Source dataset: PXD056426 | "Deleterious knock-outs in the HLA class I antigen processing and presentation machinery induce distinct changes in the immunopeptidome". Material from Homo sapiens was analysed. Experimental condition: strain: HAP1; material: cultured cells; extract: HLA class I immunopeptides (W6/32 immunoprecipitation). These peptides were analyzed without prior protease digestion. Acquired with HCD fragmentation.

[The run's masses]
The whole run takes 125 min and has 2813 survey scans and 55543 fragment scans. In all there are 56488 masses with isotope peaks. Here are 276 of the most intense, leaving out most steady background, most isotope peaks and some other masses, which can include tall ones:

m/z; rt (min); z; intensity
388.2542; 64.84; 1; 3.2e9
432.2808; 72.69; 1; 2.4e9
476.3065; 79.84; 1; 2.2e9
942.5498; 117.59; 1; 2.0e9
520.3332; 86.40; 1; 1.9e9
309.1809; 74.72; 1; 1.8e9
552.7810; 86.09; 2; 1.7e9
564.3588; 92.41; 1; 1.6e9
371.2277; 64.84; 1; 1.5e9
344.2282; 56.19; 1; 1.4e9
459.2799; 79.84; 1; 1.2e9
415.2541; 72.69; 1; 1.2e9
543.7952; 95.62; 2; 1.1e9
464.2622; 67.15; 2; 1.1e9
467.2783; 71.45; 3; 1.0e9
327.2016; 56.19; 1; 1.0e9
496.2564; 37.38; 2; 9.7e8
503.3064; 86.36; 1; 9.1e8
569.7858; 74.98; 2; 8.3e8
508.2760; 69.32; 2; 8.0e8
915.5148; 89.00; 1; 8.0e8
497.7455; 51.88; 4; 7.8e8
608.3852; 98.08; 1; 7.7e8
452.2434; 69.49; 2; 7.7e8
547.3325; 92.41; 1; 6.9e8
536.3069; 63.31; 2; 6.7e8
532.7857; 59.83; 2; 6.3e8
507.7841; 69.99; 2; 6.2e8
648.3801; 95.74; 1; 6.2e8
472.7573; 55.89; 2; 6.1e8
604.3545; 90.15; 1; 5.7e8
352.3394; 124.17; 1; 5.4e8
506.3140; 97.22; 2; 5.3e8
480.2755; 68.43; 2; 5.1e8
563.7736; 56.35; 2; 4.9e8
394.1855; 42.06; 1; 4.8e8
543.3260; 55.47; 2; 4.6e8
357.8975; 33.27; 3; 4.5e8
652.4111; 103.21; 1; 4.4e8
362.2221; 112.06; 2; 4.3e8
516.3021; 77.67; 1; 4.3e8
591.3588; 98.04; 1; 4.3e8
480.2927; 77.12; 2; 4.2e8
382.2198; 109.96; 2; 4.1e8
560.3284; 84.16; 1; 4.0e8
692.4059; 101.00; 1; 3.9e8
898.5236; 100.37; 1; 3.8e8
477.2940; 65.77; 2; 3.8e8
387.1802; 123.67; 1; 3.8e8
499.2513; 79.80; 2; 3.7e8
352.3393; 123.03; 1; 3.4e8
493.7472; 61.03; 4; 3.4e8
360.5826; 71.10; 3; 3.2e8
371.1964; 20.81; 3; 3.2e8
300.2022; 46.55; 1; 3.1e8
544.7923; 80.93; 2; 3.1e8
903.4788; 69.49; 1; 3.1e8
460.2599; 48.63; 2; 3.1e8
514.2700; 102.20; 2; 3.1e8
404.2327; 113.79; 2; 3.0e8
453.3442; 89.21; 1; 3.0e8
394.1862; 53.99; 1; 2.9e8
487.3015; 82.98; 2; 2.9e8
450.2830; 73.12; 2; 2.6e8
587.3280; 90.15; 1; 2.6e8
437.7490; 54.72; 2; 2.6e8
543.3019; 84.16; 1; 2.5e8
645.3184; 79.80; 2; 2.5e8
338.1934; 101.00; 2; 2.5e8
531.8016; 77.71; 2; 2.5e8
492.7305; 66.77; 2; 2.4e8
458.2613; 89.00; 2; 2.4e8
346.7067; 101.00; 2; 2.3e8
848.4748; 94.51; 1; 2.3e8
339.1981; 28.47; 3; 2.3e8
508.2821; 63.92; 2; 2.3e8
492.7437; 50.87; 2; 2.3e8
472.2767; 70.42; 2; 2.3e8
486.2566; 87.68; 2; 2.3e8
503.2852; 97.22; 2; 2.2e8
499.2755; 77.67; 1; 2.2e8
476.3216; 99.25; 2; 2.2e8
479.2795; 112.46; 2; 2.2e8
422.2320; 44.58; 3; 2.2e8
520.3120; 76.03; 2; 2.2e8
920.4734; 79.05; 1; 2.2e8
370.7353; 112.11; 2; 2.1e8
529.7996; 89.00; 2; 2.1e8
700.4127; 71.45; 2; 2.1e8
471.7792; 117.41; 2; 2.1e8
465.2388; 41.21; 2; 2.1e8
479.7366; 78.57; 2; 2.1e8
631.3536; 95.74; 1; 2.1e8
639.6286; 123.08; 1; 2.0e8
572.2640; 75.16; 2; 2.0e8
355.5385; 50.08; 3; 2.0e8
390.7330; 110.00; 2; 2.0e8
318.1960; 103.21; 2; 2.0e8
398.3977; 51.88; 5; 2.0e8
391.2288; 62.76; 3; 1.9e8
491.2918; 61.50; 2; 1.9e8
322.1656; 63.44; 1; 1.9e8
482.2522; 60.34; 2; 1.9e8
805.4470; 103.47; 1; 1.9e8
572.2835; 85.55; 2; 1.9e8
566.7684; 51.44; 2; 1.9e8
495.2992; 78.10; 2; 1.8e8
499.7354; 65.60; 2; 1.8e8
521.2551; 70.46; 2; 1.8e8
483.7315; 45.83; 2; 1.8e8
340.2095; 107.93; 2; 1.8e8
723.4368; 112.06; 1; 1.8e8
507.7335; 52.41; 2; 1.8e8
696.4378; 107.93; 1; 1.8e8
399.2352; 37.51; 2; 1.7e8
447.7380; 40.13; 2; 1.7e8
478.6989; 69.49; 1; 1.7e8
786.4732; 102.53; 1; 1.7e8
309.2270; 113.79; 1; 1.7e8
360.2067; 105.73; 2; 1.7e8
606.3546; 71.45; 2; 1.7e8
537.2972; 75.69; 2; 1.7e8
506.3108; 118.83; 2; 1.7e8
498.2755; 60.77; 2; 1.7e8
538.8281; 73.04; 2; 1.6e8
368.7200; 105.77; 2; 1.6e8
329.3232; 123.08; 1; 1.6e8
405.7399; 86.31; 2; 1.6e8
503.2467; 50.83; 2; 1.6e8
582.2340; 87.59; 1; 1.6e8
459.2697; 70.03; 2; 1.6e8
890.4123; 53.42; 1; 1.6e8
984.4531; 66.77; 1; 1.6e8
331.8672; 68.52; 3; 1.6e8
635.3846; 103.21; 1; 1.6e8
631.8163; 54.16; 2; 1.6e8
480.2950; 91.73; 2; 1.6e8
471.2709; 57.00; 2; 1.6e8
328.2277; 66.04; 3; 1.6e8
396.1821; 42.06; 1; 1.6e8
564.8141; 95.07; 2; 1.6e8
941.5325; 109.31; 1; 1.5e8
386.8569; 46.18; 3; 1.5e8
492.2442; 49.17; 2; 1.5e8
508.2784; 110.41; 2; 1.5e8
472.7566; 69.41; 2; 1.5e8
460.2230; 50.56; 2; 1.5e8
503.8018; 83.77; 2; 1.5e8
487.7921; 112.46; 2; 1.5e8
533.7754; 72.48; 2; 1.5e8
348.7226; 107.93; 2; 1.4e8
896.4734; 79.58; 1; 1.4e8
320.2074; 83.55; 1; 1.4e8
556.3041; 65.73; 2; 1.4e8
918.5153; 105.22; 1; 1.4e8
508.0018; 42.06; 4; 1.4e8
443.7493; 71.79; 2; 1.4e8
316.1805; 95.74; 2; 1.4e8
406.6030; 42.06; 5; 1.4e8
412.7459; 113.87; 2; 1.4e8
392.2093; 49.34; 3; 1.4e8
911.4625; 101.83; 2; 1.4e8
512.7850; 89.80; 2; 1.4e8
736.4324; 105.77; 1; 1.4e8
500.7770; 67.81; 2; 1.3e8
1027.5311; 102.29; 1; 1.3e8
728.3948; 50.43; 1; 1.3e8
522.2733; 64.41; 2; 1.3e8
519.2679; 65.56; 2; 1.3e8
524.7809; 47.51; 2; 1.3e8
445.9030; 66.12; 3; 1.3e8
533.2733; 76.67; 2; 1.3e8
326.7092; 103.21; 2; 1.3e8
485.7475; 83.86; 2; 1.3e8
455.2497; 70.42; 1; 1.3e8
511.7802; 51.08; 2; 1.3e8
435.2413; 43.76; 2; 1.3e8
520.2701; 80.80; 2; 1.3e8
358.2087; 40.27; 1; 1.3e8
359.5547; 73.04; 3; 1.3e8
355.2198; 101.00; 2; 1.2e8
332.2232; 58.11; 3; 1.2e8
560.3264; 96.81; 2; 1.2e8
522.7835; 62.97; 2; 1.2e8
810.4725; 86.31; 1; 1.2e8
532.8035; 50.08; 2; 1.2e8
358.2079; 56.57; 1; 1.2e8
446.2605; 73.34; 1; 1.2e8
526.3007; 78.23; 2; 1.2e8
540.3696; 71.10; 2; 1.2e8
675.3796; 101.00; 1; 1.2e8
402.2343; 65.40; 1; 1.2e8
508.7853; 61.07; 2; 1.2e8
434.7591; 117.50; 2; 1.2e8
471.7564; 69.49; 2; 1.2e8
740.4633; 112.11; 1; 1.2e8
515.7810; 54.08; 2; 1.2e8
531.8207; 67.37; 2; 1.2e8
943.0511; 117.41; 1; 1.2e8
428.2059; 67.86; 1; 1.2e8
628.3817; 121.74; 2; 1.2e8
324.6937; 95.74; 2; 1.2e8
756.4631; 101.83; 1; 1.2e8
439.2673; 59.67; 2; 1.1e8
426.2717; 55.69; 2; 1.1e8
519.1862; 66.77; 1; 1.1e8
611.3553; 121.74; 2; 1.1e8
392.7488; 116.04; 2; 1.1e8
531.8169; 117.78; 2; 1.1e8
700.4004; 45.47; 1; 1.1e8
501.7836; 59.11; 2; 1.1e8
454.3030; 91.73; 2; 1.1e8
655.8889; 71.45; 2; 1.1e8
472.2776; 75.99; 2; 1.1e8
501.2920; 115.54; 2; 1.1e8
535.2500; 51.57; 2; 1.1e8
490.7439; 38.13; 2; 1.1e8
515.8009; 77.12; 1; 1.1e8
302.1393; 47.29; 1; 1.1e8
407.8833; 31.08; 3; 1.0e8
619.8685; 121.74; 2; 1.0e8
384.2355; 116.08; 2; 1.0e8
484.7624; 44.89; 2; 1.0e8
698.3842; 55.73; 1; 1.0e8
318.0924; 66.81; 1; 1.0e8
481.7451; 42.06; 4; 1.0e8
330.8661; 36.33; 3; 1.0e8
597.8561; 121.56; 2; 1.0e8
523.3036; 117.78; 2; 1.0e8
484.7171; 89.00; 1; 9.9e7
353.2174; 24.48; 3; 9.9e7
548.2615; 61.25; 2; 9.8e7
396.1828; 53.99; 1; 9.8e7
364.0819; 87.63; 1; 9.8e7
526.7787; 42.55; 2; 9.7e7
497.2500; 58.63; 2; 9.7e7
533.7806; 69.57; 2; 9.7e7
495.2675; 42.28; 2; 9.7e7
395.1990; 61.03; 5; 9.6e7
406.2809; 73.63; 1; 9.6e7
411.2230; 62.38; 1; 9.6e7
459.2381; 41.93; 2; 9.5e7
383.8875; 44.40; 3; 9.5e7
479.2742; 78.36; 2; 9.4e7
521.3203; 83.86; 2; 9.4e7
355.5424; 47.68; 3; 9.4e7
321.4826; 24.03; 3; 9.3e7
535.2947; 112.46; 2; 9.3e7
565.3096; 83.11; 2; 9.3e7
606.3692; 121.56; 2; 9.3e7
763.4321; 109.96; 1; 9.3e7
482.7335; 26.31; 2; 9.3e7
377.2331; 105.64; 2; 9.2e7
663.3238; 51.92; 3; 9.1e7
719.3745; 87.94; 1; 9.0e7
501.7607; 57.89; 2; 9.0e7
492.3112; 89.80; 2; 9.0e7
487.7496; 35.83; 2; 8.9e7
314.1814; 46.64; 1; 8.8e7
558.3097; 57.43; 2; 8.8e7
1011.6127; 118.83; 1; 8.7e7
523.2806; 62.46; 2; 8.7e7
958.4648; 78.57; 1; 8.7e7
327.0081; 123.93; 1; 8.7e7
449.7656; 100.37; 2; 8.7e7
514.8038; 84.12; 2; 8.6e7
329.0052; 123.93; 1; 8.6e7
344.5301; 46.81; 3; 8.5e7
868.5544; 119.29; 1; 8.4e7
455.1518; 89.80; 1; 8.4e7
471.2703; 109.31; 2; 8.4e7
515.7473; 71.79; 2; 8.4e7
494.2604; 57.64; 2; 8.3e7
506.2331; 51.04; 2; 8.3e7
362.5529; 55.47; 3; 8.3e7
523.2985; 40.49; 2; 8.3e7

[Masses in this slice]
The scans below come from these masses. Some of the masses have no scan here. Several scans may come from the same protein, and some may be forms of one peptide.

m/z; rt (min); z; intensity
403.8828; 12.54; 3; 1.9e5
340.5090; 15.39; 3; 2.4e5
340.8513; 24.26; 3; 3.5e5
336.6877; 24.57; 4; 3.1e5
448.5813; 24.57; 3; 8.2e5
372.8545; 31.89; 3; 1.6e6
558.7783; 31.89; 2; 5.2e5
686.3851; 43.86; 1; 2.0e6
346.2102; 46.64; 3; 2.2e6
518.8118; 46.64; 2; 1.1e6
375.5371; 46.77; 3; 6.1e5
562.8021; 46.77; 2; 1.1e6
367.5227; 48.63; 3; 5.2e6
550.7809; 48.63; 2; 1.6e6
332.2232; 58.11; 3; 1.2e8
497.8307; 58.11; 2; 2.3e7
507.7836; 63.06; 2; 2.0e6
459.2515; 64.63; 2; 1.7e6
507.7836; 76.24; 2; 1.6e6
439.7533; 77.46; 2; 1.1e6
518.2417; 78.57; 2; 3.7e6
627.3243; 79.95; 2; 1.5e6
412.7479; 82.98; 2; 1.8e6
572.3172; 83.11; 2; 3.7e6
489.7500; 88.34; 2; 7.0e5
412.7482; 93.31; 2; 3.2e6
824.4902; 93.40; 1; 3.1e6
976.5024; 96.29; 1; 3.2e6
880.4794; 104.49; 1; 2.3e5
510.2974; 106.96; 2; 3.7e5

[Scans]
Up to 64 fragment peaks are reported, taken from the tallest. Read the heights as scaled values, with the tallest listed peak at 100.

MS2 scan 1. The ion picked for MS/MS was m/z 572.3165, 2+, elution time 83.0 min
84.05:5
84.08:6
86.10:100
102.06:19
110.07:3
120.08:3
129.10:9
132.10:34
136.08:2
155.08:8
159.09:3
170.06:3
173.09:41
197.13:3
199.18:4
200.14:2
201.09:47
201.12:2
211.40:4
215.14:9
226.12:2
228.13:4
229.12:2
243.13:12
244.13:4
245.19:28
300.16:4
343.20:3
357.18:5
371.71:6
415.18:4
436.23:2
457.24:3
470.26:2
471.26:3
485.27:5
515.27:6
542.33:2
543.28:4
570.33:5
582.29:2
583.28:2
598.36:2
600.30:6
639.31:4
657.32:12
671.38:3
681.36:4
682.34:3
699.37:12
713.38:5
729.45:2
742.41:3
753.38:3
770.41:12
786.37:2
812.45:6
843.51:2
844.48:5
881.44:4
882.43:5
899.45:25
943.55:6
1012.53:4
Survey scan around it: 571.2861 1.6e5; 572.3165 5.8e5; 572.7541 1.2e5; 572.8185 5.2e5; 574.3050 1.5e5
Ions assigned: 132.10 y1+; 245.19 y2+; 729.45 y6+; 844.48 y7+; 943.55 y8+; 201.09 b2+; 300.16 b3+; 415.18 b4+; 543.28 b5+; 657.32 b6+; 770.41 b7+; 899.45 b8+; 1012.53 b9+; 639.31 b6-H2O+; 753.38 b7-NH3+; 881.44 b8-H2O+; 882.43 b8-NH3+; 173.09 a2+; 742.41 a7+; 200.14 int NI-CO; 201.12 int EV-CO; 215.14 int IE-CO; 228.13 int NI; 229.12 int EV; 243.13 int IE; 244.13 int DK; 343.20 int VDK; 357.18 int NIE; 457.24 int VDKN; 470.26 int NIEL; 471.26 int DKNI; 485.27 int KNIE; 84.05 imm. E-H2O; 84.08 imm. K-NH3; 86.10 imm. L/I; 102.06 imm. E
Possible identities:
1. AEVDKNIELL: 99%

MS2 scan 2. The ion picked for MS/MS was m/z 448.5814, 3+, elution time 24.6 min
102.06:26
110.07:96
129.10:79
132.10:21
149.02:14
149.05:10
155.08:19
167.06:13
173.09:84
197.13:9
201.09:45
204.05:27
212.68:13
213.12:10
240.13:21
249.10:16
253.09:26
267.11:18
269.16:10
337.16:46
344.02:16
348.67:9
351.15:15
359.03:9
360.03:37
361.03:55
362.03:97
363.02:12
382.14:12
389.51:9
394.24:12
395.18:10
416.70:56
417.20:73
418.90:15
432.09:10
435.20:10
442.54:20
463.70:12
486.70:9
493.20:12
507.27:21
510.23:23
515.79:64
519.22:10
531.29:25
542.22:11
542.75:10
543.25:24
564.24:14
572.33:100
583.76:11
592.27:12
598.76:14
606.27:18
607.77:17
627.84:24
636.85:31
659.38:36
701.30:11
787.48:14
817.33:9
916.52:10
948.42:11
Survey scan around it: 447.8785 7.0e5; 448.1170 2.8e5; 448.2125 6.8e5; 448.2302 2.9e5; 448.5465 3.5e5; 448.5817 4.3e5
Ions assigned: 132.10 y1+; 531.29 y4+; 659.38 y5+; 787.48 y6+; 394.24 y6++; 916.52 y7+; 515.79 y8++; 572.33 y9++; 636.85 y10++; 201.09 b2+; 507.27 y8-NH3++; 627.84 y10-H2O++; 173.09 a2+; 102.06 imm. E
Possible identities:
1. AELNEKKNERL: 99%

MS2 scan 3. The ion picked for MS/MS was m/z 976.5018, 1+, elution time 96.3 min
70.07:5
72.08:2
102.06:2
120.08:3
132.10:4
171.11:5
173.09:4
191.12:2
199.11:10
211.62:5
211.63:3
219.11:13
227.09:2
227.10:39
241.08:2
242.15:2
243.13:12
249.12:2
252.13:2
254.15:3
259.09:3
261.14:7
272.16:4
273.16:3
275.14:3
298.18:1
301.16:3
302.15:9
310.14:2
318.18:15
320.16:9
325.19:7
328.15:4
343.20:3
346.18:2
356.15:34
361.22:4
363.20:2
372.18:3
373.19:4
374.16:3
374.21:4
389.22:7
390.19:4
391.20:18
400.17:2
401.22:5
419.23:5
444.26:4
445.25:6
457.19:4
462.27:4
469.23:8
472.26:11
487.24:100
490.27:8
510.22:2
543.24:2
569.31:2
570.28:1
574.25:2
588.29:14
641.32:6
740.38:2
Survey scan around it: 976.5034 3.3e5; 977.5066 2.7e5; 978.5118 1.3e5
Ions assigned: 132.10 y1+; 261.14 y2+; 390.19 y3+; 487.24 y4+; 588.29 y5+; 219.11 b2+; 318.18 b3+; 389.22 b4+; 490.27 b5+; 243.13 y2-H2O+; 372.18 y3-H2O+; 469.23 y4-H2O+; 570.28 y5-H2O+; 641.32 y6-H2O+; 740.38 y7-H2O+; 472.26 b5-H2O+; 569.31 b6-H2O+; 191.12 a2+; 361.22 a4+; 462.27 a5+; 171.11 int AV; 173.09 int AT; 199.11 int TP; 227.10 int PE; 241.08 int EE-H2O; 242.15 int AVA; 254.15 int VAT-H2O; 259.09 int EE; 272.16 int VAT; 310.14 int TPE-H2O; 328.15 int TPE; 343.20 int AVAT; 356.15 int PEE; 457.19 int TPEE; 70.07 imm. P; 72.08 imm. V; 102.06 imm. E; 120.08 imm. F
Possible identities:
1. FAVATPEEL: 99%

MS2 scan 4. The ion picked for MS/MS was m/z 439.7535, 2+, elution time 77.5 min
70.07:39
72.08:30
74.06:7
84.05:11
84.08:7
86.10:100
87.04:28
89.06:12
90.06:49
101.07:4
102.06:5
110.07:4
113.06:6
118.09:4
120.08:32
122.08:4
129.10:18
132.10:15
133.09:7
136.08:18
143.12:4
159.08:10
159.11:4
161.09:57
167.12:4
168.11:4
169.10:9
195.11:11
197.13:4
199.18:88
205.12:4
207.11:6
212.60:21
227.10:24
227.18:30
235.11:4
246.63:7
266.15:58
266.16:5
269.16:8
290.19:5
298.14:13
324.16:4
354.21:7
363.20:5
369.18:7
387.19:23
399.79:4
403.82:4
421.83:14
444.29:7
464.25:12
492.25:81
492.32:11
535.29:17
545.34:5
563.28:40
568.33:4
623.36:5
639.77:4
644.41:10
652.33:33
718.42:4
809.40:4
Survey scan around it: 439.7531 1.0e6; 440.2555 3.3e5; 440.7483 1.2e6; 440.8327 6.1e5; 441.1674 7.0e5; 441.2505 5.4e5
Ions assigned: 90.06 y1+; 161.09 y2+; 387.19 y4+; 652.33 y7+; 227.18 b2+; 492.32 b5+; 718.42 b7+; 369.18 y4-H2O+; 199.18 a2+; 167.12 int PP-CO; 169.10 int PA; 195.11 int PP; 227.10 int PE; 266.15 int PPA; 298.14 int APE; 363.20 int PPAP; 492.25 int PPAPE; 563.28 int PPAPEA; 70.07 imm. P; 84.05 imm. E-H2O; 86.10 imm. L/I; 102.06 imm. E
Possible identities:
1. LLPPAPEAA: 65%

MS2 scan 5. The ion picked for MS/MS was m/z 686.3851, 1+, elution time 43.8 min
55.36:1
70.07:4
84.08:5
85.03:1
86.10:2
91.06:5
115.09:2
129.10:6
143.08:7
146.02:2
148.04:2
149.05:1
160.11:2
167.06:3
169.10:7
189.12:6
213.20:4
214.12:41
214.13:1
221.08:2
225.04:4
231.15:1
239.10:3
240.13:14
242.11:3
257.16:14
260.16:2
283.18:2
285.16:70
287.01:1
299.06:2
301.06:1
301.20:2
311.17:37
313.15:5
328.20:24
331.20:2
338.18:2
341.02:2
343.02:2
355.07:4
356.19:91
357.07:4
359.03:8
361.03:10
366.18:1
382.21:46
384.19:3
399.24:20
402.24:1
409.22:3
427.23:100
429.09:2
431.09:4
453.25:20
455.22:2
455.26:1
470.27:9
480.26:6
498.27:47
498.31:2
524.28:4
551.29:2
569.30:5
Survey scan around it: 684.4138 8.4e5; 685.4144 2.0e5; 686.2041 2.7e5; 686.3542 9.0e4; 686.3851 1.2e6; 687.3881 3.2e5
Ions assigned: 189.12 y2+; 260.16 y3+; 331.20 y4+; 402.24 y5+; 143.08 b2+; 214.12 b3+; 285.16 b4+; 356.19 b5+; 427.23 b6+; 498.27 b7+; 569.30 b8+; 338.18 b5-H2O+; 409.22 b6-H2O+; 480.26 b7-H2O+; 551.29 b8-H2O+; 115.09 a2+; 257.16 a4+; 328.20 a5+; 399.24 a6+; 470.27 a7+
Possible identities:
1. AAAAAAAAV: 90%
2. AAAAAAAVA: 5%
More than one peptide fits the precursor and some of the fragments.

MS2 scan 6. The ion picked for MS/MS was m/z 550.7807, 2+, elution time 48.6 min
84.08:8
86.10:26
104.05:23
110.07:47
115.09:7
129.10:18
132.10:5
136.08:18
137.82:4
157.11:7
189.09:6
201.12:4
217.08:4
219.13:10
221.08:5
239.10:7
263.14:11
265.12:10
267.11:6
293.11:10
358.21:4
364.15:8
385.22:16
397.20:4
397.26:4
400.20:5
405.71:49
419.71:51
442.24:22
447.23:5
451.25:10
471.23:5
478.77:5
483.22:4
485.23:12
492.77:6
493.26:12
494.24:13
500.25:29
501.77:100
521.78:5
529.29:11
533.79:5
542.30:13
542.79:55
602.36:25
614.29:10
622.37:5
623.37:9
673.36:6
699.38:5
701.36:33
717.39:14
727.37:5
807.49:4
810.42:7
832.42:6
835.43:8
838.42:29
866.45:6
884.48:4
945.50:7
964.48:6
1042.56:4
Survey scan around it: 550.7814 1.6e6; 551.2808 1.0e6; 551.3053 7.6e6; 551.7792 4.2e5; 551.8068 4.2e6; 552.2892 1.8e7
Ions assigned: 132.10 y1+; 263.14 y2+; 400.20 y3+; 884.48 y7+; 217.08 b2+; 701.36 b6+; 838.42 b7+; 419.71 b7++; 485.23 b8++; 189.09 a2+; 673.36 a6+; 810.42 a7+; 86.10 imm. L/I; 104.05 imm. M; 110.07 imm. H
Possible identities:
1. SESRIQHML: 95%
Likely interfering peptide: RLDDNIRTV, 2+, precursor 551.30. Ions: 219.13 y2+; 385.22 b3+; 500.25 b4+; 602.36 y5+; 614.29 b5+; 717.39 y6+; 727.37 b6+; 832.42 y7+; 945.50 y8+

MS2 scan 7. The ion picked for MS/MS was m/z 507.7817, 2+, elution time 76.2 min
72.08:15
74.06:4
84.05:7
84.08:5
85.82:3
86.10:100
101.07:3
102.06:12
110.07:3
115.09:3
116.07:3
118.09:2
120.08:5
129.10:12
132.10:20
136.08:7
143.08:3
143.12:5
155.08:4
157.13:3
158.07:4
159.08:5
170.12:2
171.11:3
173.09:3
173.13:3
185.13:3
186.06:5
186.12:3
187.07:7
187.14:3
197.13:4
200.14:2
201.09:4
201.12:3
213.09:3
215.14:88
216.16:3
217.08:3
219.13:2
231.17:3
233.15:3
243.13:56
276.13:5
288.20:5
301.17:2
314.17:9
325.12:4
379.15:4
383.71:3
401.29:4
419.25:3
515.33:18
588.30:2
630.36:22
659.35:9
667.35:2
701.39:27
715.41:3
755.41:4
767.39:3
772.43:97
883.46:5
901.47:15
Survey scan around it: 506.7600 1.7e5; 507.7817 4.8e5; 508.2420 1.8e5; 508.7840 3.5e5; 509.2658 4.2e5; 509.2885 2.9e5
Ions assigned: 132.10 y1+; 288.20 y2+; 401.29 y3+; 515.33 y4+; 630.36 y5+; 701.39 y6+; 772.43 y7+; 901.47 y8+; 243.13 b2+; 314.17 b3+; 883.46 b8+; 755.41 y7-NH3+; 215.14 a2+; 115.09 int AA-CO; 143.08 int AA; 159.08 int AD-CO; 173.09 int EA-CO; 187.07 int AD; 201.09 int EA; 84.05 imm. E-H2O; 86.10 imm. L/I; 102.06 imm. E
Possible identities:
1. LEAADNLRL: 99%

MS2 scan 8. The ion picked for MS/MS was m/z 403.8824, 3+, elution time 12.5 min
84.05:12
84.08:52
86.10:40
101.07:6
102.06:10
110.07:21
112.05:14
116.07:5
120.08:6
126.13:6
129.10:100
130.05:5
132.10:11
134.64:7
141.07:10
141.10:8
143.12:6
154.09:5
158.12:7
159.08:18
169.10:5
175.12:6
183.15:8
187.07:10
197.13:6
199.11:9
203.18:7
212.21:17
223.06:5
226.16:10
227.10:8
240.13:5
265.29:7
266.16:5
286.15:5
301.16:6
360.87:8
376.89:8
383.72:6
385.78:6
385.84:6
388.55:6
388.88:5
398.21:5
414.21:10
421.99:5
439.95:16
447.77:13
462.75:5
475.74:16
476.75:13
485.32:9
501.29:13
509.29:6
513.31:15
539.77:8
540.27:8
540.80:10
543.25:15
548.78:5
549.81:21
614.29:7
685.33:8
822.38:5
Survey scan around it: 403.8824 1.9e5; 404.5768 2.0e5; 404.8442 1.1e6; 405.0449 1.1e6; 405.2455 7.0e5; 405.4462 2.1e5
Ions assigned: 132.10 y1+; 462.75 y8++; 286.15 b2+; 414.21 b3+; 543.25 b4+; 614.29 b5+; 685.33 b6+; 822.38 b7+; 475.74 b8++; 539.77 b9++; 398.21 precursor-NH3+++; 84.05 imm. E-H2O; 84.08 imm. K-NH3; 86.10 imm. L/I; 101.07 imm. Q; 102.06 imm. E; 110.07 imm. H
Possible identities:
1. REQEAAHKQL: 99%

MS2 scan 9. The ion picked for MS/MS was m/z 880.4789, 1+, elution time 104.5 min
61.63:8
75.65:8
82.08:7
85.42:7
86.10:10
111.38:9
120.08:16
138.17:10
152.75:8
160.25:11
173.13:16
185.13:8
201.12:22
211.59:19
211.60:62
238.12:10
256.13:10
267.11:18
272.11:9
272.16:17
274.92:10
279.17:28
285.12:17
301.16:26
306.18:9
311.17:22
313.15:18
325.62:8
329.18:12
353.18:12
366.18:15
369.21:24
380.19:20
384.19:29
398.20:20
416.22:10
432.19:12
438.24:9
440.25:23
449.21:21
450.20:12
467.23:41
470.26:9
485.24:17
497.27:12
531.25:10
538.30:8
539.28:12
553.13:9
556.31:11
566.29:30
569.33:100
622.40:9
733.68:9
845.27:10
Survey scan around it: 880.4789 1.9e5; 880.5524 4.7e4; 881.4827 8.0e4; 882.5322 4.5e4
Ions assigned: 279.17 y2+; 201.12 b2+; 272.16 b3+; 329.18 b4+; 416.22 b5+; 311.17 b4-H2O+; 398.20 b5-H2O+; 485.24 b6-H2O+; 173.13 a2+; 86.10 imm. L/I; 120.08 imm. F
Possible identities:
1. SLAGSSVFL: 85%
2. SLAGSVYLA: 10%
More than one peptide fits the precursor and some of the fragments.

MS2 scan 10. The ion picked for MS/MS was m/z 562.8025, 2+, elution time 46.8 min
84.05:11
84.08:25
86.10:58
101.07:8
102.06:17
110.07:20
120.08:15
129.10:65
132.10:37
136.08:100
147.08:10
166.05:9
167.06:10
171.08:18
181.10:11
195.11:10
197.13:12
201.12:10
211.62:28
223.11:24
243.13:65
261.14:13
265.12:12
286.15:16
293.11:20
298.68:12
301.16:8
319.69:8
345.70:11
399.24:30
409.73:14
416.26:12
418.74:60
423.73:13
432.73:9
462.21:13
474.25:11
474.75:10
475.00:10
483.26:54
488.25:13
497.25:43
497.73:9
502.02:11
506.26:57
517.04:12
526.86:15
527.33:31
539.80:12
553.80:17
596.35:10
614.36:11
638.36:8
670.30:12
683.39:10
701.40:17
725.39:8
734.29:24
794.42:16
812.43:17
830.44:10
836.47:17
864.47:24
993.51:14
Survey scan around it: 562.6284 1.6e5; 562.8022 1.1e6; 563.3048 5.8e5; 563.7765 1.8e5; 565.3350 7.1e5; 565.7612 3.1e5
Ions assigned: 132.10 y1+; 261.14 y2+; 286.15 b2+; 399.24 b3+; 527.33 b4+; 614.36 b5+; 701.40 b6+; 864.47 b7+; 432.73 b7++; 993.51 b8+; 497.25 b8++; 243.13 y2-H2O+; 596.35 b5-H2O+; 298.68 b5-H2O++; 683.39 b6-H2O+; 423.73 b7-H2O++; 488.25 b8-H2O++; 836.47 a7+; 553.80 precursor-H2O++; 265.12 int YE-CO; 293.11 int YE; 84.05 imm. E-H2O; 84.08 imm. K-NH3; 86.10 imm. L/I; 102.06 imm. E; 136.08 imm. Y
Possible identities:
1. RELKSSYEL: 99%

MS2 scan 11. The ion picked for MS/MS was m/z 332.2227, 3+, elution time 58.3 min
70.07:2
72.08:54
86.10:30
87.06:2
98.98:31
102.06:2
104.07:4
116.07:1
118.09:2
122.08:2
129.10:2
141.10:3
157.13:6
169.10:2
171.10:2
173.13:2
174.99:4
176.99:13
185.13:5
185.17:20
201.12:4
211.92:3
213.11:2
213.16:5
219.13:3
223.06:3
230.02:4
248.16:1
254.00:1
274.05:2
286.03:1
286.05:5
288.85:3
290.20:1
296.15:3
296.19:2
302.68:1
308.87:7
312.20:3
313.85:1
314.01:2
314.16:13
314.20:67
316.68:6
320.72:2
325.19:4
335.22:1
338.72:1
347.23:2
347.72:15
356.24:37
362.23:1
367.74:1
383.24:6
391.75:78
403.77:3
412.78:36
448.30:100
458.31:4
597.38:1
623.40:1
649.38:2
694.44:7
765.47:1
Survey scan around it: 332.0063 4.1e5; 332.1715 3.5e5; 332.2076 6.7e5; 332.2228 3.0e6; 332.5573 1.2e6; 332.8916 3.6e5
Ions assigned: 458.31 y4+; 356.24 y6++; 391.75 y7++; 448.30 y8++; 213.16 b2+; 597.38 y5-NH3+; 694.44 y6-NH3+; 347.72 y6-NH3++; 765.47 y7-NH3+; 383.24 y7-NH3++; 185.17 a2+; 141.10 int AP-CO; 157.13 int LA-CO; 169.10 int AP; 185.13 int LA; 70.07 imm. P; 72.08 imm. V; 86.10 imm. L/I
Possible identities:
1. VLAPRVLRA: 99%

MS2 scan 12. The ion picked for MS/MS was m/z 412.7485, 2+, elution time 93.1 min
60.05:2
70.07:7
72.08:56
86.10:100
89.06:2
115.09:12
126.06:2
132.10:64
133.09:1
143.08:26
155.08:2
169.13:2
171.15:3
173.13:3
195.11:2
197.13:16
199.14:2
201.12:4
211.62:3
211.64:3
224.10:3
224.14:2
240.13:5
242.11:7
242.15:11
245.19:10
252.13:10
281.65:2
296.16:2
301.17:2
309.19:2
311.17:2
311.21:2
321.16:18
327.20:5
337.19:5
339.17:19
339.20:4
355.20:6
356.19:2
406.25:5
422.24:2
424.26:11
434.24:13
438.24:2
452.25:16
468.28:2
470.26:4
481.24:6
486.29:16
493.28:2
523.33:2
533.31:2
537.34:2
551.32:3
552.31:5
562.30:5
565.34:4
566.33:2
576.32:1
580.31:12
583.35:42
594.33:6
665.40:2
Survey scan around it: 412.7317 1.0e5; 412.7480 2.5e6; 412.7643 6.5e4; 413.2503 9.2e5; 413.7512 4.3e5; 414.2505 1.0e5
Ions assigned: 132.10 y1+; 245.19 y2+; 486.29 y5+; 583.35 y6+; 143.08 b2+; 242.15 b3+; 339.20 b4+; 493.28 b6+; 580.31 b7+; 468.28 y5-H2O+; 565.34 y6-H2O+; 224.14 b3-H2O+; 562.30 b7-H2O+; 115.09 a2+; 311.21 a4+; 552.31 a7+; 155.08 int PG; 169.13 int VP-CO; 173.13 int SL-CO; 195.11 int PP; 197.13 int VP; 201.12 int SL; 224.10 int PGS-H2O; 242.11 int PGS; 252.13 int PPG; 339.17 int PPGS; 355.20 int PGSL; 452.25 int PPGSL; 60.05 imm. S; 70.07 imm. P; 72.08 imm. V; 86.10 imm. L/I
Possible identities:
1. AAVPPGSLL: 98%

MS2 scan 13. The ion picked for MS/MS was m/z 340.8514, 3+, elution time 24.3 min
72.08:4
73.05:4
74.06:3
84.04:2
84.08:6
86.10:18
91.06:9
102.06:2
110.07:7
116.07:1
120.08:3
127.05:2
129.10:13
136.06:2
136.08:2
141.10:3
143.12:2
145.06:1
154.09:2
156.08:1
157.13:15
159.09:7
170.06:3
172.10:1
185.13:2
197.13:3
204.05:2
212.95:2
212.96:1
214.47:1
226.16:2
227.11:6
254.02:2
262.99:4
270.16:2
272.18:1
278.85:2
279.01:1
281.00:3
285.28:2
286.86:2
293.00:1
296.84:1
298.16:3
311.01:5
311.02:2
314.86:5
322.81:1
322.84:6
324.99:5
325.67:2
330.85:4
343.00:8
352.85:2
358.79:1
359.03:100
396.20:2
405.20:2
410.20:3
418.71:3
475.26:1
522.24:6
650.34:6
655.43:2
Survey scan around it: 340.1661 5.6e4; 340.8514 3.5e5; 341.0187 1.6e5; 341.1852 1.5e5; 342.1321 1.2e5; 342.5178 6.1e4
Ions assigned: 227.11 y2+; 522.24 y5+; 650.34 y6+; 325.67 y6++; 418.71 y7++; 475.26 y8++; 185.13 b2+; 410.20 y7-NH3++; 157.13 a2+; 74.06 imm. T; 84.08 imm. K-NH3; 86.10 imm. L/I; 110.07 imm. H; 159.09 imm. W
Possible identities:
1. ALWKGTHHA: 99%

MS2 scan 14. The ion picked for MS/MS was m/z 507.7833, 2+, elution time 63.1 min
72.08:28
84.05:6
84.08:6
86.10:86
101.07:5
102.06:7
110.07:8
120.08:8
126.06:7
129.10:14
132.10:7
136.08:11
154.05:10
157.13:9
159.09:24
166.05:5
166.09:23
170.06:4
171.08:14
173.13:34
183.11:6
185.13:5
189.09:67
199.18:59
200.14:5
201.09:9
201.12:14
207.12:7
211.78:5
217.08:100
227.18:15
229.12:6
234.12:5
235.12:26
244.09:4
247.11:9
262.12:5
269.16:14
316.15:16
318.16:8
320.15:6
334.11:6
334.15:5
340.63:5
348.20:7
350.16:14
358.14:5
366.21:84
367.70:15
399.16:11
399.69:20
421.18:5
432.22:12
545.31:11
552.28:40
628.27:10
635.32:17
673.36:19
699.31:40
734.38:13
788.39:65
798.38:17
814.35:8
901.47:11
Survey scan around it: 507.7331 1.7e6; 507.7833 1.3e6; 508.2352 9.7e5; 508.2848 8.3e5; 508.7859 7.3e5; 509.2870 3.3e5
Ions assigned: 432.22 y4+; 545.31 y5+; 673.36 y6+; 788.39 y7+; 901.47 y8+; 227.18 b2+; 199.18 a2+; 84.05 imm. E-H2O; 86.10 imm. L/I; 101.07 imm. Q; 102.06 imm. E
Possible identities:
1. LLDQIREGA: 99%
Likely interfering peptide: SEVM(ox)GEPHL, 2+, precursor 507.73. Ions: 132.10 y1+; 217.08 b2+; 269.16 y2+; 316.15 b3+; 366.21 y3+; 552.28 y5+; 699.31 y6+; 798.38 y7+

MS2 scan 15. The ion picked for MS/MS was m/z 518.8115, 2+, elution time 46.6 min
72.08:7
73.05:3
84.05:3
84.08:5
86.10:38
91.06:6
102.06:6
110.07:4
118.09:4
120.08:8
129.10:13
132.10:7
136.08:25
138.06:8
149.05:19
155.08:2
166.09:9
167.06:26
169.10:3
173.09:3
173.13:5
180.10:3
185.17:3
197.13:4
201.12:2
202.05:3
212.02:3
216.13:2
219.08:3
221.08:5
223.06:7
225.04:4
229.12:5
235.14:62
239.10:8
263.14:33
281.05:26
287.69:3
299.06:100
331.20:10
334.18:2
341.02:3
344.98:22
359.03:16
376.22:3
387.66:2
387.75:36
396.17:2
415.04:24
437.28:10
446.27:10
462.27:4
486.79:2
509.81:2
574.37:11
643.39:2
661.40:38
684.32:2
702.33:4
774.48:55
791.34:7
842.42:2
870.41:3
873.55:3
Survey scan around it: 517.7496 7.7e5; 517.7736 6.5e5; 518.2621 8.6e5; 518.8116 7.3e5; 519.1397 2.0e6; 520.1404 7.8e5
Ions assigned: 132.10 y1+; 446.27 y4+; 574.37 y5+; 287.69 y5++; 661.40 y6+; 331.20 y6++; 774.48 y7+; 387.75 y7++; 873.55 y8+; 437.28 y8++; 263.14 b2+; 376.22 b3+; 643.39 y6-H2O+; 235.14 a2+; 509.81 precursor-H2O++; 173.13 int LS-CO; 201.12 int LS; 216.13 int SK; 72.08 imm. V; 84.08 imm. K-NH3; 86.10 imm. L/I; 136.08 imm. Y
Possible identities:
1. YVLSKSRAL: 99%

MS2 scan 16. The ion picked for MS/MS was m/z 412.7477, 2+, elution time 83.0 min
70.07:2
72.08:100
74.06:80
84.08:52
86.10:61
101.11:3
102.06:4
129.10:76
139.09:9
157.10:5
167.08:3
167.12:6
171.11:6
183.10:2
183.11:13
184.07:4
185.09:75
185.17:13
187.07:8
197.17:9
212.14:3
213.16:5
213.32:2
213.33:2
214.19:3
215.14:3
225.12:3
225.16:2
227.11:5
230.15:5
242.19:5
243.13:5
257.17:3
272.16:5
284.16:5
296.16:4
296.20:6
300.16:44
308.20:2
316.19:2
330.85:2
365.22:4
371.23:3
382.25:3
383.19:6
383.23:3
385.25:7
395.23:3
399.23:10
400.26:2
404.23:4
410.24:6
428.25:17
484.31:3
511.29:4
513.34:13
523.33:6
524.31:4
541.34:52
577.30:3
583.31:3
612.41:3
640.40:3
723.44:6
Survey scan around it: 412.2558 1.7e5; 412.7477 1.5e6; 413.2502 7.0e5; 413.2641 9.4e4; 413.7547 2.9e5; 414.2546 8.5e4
Ions assigned: 215.14 y2+; 272.16 y3+; 371.23 y4+; 428.25 y5+; 541.34 y6+; 640.40 y7+; 185.09 b2+; 284.16 b3+; 167.08 b2-H2O+; 157.10 a2+; 404.23 precursor-NH3++; 171.11 int LG; 185.17 int VL-CO; 213.16 int VL; 70.07 imm. P; 72.08 imm. V; 86.10 imm. L/I
Possible identities:
1. PSVLGVGPV: 95%

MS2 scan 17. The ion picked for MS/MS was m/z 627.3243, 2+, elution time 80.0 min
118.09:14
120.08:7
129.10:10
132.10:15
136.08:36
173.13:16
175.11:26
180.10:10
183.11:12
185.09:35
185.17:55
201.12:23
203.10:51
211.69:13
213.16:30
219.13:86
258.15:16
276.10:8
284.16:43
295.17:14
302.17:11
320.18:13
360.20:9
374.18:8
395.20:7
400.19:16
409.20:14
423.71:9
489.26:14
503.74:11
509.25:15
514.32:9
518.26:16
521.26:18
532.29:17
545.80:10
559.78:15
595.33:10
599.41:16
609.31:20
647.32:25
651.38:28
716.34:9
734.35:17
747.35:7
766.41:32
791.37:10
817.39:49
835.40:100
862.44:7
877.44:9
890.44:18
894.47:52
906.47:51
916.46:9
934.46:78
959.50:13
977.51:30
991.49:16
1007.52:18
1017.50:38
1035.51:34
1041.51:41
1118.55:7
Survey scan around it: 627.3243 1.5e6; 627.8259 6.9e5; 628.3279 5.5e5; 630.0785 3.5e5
Ions assigned: 118.09 y1+; 219.13 y2+; 320.18 y3+; 532.29 b4+; 647.32 b5+; 734.35 b6+; 835.40 b7+; 934.46 b8+; 1035.51 b9+; 518.26 b9++; 201.12 y2-H2O+; 302.17 y3-H2O+; 716.34 b6-H2O+; 817.39 b7-H2O+; 409.20 b7-H2O++; 916.46 b8-H2O+; 1017.50 b9-H2O+; 509.25 b9-H2O++; 1118.55 b10-H2O+; 559.78 b10-H2O++; 906.47 a8+; 1007.52 a9+; 175.11 int TT-CO; 185.09 int TT-H2O; 203.10 int TT; 120.08 imm. F
Possible identities:
1. RLFDDSTVTTV: 99%

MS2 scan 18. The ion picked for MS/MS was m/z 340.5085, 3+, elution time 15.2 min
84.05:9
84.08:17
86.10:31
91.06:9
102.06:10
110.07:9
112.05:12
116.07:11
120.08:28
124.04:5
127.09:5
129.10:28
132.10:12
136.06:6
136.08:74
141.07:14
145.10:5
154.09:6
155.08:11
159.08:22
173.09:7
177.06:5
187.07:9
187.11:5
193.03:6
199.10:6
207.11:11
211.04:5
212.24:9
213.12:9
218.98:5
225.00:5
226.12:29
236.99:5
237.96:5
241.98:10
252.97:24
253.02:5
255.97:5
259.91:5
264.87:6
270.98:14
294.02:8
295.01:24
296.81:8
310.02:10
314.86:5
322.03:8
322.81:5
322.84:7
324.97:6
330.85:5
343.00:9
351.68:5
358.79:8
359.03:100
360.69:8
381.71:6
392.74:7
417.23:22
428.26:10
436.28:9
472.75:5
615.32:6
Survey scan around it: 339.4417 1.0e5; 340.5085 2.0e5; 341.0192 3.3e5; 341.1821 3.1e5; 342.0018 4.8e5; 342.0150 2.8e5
Ions assigned: none
Possible identities: no peptide assigned

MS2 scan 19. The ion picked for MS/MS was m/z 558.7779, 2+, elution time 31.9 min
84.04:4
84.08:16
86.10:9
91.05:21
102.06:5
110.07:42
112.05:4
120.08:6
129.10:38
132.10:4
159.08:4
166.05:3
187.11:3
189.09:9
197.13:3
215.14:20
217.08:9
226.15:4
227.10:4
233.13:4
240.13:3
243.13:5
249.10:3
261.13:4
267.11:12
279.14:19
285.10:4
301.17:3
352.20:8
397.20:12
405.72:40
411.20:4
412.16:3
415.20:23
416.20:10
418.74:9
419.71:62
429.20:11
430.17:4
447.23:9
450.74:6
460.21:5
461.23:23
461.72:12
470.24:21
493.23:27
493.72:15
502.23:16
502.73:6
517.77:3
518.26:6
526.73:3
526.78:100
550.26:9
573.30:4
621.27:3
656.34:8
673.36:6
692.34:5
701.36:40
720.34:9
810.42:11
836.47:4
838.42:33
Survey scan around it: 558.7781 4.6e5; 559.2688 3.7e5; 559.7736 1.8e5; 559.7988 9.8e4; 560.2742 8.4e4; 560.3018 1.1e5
Compared with scan 6, this peptide measures about 15.99 Da heavier. The peaks in common include scan 6's b2+, b6+, b7+, b7++ and y1+. Shifted by that mass, divided by the ion's charge: scan 6's b8++ to 493.23, y2+ to 279.14, y3+ to 416.20.
Ions assigned: 132.10 y1+; 279.14 y2+; 416.20 y3+; 450.74 y7++; 217.08 b2+; 460.21 b4+; 573.30 b5+; 701.36 b6+; 838.42 b7+; 419.71 b7++; 493.23 b8++; 215.14 y2-CH4SO+; 261.13 y2-H2O+; 352.20 y3-CH4SO+; 836.47 y7-CH4SO+; 418.74 y7-CH4SO++; 411.20 b7-NH3++; 189.09 a2+; 673.36 a6+; 810.42 a7+; 526.78 precursor-CH4SO++; 550.26 precursor-NH3++; 84.04 imm. E-H2O; 86.10 imm. L/I; 102.06 imm. E; 110.07 imm. H
Possible identities:
1. SESRIQHM(ox)L: 99%

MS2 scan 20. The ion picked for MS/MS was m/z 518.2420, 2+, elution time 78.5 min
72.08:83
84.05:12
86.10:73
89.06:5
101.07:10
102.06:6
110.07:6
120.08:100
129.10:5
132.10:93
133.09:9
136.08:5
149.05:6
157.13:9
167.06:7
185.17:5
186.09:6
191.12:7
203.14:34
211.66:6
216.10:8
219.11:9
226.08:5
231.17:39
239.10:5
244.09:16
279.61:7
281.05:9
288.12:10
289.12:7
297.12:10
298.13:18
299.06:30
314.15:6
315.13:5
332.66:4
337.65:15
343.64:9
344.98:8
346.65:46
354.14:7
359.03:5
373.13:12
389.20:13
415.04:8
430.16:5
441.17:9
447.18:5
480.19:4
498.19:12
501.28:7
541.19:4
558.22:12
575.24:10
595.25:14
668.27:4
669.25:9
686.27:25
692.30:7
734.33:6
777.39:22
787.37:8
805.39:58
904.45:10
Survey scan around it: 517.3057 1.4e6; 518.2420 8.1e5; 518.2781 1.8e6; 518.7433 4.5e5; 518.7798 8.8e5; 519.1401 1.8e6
Ions assigned: 132.10 y1+; 203.14 y2+; 244.09 b2+; 373.13 b3+; 430.16 b4+; 558.22 b5+; 686.27 b6+; 226.08 b2-H2O+; 541.19 b5-NH3+; 668.27 b6-H2O+; 669.25 b6-NH3+; 216.10 a2+; 297.12 int EGQ-H2O; 314.15 int GQQ; 315.13 int EGQ; 84.05 imm. E-H2O; 86.10 imm. L/I; 101.07 imm. Q; 102.06 imm. E; 120.08 imm. F
Possible identities:
1. NEEGQQFAL: 99%

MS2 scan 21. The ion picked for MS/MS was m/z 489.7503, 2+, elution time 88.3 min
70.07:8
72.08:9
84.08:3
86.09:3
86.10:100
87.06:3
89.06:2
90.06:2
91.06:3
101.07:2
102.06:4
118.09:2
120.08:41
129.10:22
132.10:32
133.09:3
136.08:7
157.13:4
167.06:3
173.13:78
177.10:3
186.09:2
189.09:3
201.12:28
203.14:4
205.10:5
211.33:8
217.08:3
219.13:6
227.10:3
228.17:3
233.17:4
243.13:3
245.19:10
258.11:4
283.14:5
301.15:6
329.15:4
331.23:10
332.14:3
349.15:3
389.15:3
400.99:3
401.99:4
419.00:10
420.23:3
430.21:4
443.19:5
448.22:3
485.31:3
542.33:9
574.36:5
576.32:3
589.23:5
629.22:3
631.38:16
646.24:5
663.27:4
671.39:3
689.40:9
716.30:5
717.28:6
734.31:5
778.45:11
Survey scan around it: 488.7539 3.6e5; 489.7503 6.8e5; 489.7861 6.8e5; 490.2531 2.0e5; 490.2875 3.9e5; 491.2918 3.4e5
Ions assigned: 132.10 y1+; 245.19 y2+; 258.11 b2+; 329.15 b3+; 443.19 b4+; 663.27 b6+; 734.31 b7+; 589.23 b5-NH3+; 646.24 b6-NH3+; 716.30 b7-H2O+; 717.28 b7-NH3+; 101.07 a1+; 301.15 a3+; 349.15 int ANY; 86.10 imm. L/I; 87.06 imm. N; 102.06 imm. E; 136.08 imm. Y
Possible identities:
1. QEANYGALL: 99%

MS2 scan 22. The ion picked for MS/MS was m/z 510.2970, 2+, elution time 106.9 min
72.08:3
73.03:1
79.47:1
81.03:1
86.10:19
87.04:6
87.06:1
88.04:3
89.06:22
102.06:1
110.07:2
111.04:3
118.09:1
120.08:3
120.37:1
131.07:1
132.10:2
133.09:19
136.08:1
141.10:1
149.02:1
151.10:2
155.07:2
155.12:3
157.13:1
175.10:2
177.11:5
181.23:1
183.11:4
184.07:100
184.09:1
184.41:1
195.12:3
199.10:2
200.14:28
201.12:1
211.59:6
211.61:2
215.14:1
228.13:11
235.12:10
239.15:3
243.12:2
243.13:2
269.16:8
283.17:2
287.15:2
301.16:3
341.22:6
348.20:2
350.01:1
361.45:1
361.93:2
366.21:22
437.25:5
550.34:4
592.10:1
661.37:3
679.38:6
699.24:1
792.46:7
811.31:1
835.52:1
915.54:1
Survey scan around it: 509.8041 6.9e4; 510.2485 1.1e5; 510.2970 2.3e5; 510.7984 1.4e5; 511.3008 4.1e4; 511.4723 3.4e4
Ions assigned: 132.10 y1+; 269.16 y2+; 366.21 y3+; 437.25 y4+; 550.34 y5+; 679.38 y6+; 792.46 y7+; 228.13 b2+; 341.22 b3+; 348.20 y3-H2O+; 661.37 y6-H2O+; 87.06 a1+; 200.14 a2+; 86.10 imm. L/I; 102.06 imm. E; 110.07 imm. H
Possible identities:
1. NLLEIAPHL: 99%

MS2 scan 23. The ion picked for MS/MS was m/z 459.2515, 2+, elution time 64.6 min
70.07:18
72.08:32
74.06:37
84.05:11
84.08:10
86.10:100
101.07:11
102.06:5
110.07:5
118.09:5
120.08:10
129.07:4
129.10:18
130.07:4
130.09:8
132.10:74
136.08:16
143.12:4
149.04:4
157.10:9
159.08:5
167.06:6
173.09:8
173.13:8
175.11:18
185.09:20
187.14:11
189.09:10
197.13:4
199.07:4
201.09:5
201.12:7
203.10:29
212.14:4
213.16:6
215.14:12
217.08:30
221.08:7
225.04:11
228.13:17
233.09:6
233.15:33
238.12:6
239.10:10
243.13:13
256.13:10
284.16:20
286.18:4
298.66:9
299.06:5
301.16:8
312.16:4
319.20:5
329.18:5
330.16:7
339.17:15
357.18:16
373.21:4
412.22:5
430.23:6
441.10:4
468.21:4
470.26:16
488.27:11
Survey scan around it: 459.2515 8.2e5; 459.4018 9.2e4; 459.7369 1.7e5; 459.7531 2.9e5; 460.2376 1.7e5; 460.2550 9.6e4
Ions assigned: 132.10 y1+; 233.15 y2+; 488.27 y5+; 215.14 b2+; 373.21 b4+; 430.23 b5+; 470.26 y5-H2O+; 197.13 b2-H2O+; 284.16 b3-H2O+; 412.22 b5-H2O+; 74.06 a1+; 187.14 a2+; 101.07 int AG-CO; 129.07 int AG; 159.08 int SA; 173.13 int IS-CO; 189.09 int ST; 201.12 int IS; 238.12 int PAS-H2O; 256.13 int PAS; 329.18 int ISAG; 357.18 int PAST; 70.07 imm. P; 86.10 imm. L/I
Possible identities:
1. TISAGPASTL: 85%
2. TGPTINTTI: 5%
More than one peptide fits the precursor and some of the fragments.

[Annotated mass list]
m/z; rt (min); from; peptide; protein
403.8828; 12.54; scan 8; REQEAAHKQL; IQGAP3
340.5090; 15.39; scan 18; unlabelled; -
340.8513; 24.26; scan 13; ALWKGTHHA; USP19
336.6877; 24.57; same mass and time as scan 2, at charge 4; AELNEKKNERL; SRRM2
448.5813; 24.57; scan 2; AELNEKKNERL; SRRM2
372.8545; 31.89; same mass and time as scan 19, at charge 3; SESRIQHM(ox)L; SUFU
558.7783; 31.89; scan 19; SESRIQHM(ox)L; SUFU
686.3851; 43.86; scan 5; AAAAAAAAV; CNNM1 (or a close relative)
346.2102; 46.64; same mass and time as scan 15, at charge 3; YVLSKSRAL; GPD2
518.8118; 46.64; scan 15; YVLSKSRAL; GPD2
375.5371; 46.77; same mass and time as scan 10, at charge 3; RELKSSYEL; PCDH18
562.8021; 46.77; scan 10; RELKSSYEL; PCDH18
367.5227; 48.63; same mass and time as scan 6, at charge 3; SESRIQHML; SUFU
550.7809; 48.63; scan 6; SESRIQHML; SUFU
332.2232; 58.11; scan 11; VLAPRVLRA; RCN1
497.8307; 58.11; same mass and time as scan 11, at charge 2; VLAPRVLRA; RCN1
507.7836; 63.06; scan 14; LLDQIREGA; WASL
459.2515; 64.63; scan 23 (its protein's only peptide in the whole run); TISAGPASTL; FCAMR (rests on one peptide)
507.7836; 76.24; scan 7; LEAADNLRL; TRMT112
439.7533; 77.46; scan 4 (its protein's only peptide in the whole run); LLPPAPEAA (uncertain); CRELD2, if the peptide is right (rests on one peptide)
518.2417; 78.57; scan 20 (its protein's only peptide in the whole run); NEEGQQFAL; RIOK2 (rests on one peptide)
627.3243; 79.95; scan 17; RLFDDSTVTTV; USP19
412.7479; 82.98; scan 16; PSVLGVGPV; WASL
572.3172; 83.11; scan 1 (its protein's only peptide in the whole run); AEVDKNIELL; TSG101 (rests on one peptide)
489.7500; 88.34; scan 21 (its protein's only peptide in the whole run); QEANYGALL; RAMP1 (rests on one peptide)
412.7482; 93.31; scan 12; AAVPPGSLL; DOT1L
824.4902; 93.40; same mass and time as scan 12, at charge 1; AAVPPGSLL; DOT1L
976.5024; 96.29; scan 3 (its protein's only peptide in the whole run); FAVATPEEL; AMFR (rests on one peptide)
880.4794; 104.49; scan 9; SLAGSSVFL; CNNM1
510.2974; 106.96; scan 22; NLLEIAPHL; GPD2

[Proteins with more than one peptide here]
- Scans 5 and 9: 2 peptides of Metal transporter CNNM1 (CNNM1, Q9NRU3). These scans cover residues 3-11 and 718-726 of its 951 residues. 1 of the peptides could also come from a close relative.
- Scans 13 and 17: 2 peptides of Ubiquitin carboxyl-terminal hydrolase 19 (USP19, O94966). These scans cover residues 556-564 and 1186-1196 of its 1318 residues.
- Scans 14 and 16: 2 peptides of Actin nucleation-promoting factor WASL (WASL, O00401). These scans cover residues 363-371 and 409-417 of its 505 residues.
- Scans 15 and 22: 2 peptides of Glycerol-3-phosphate dehydrogenase, mitochondrial (GPD2, P43304). These scans cover residues 146-154 and 193-201 of its 727 residues.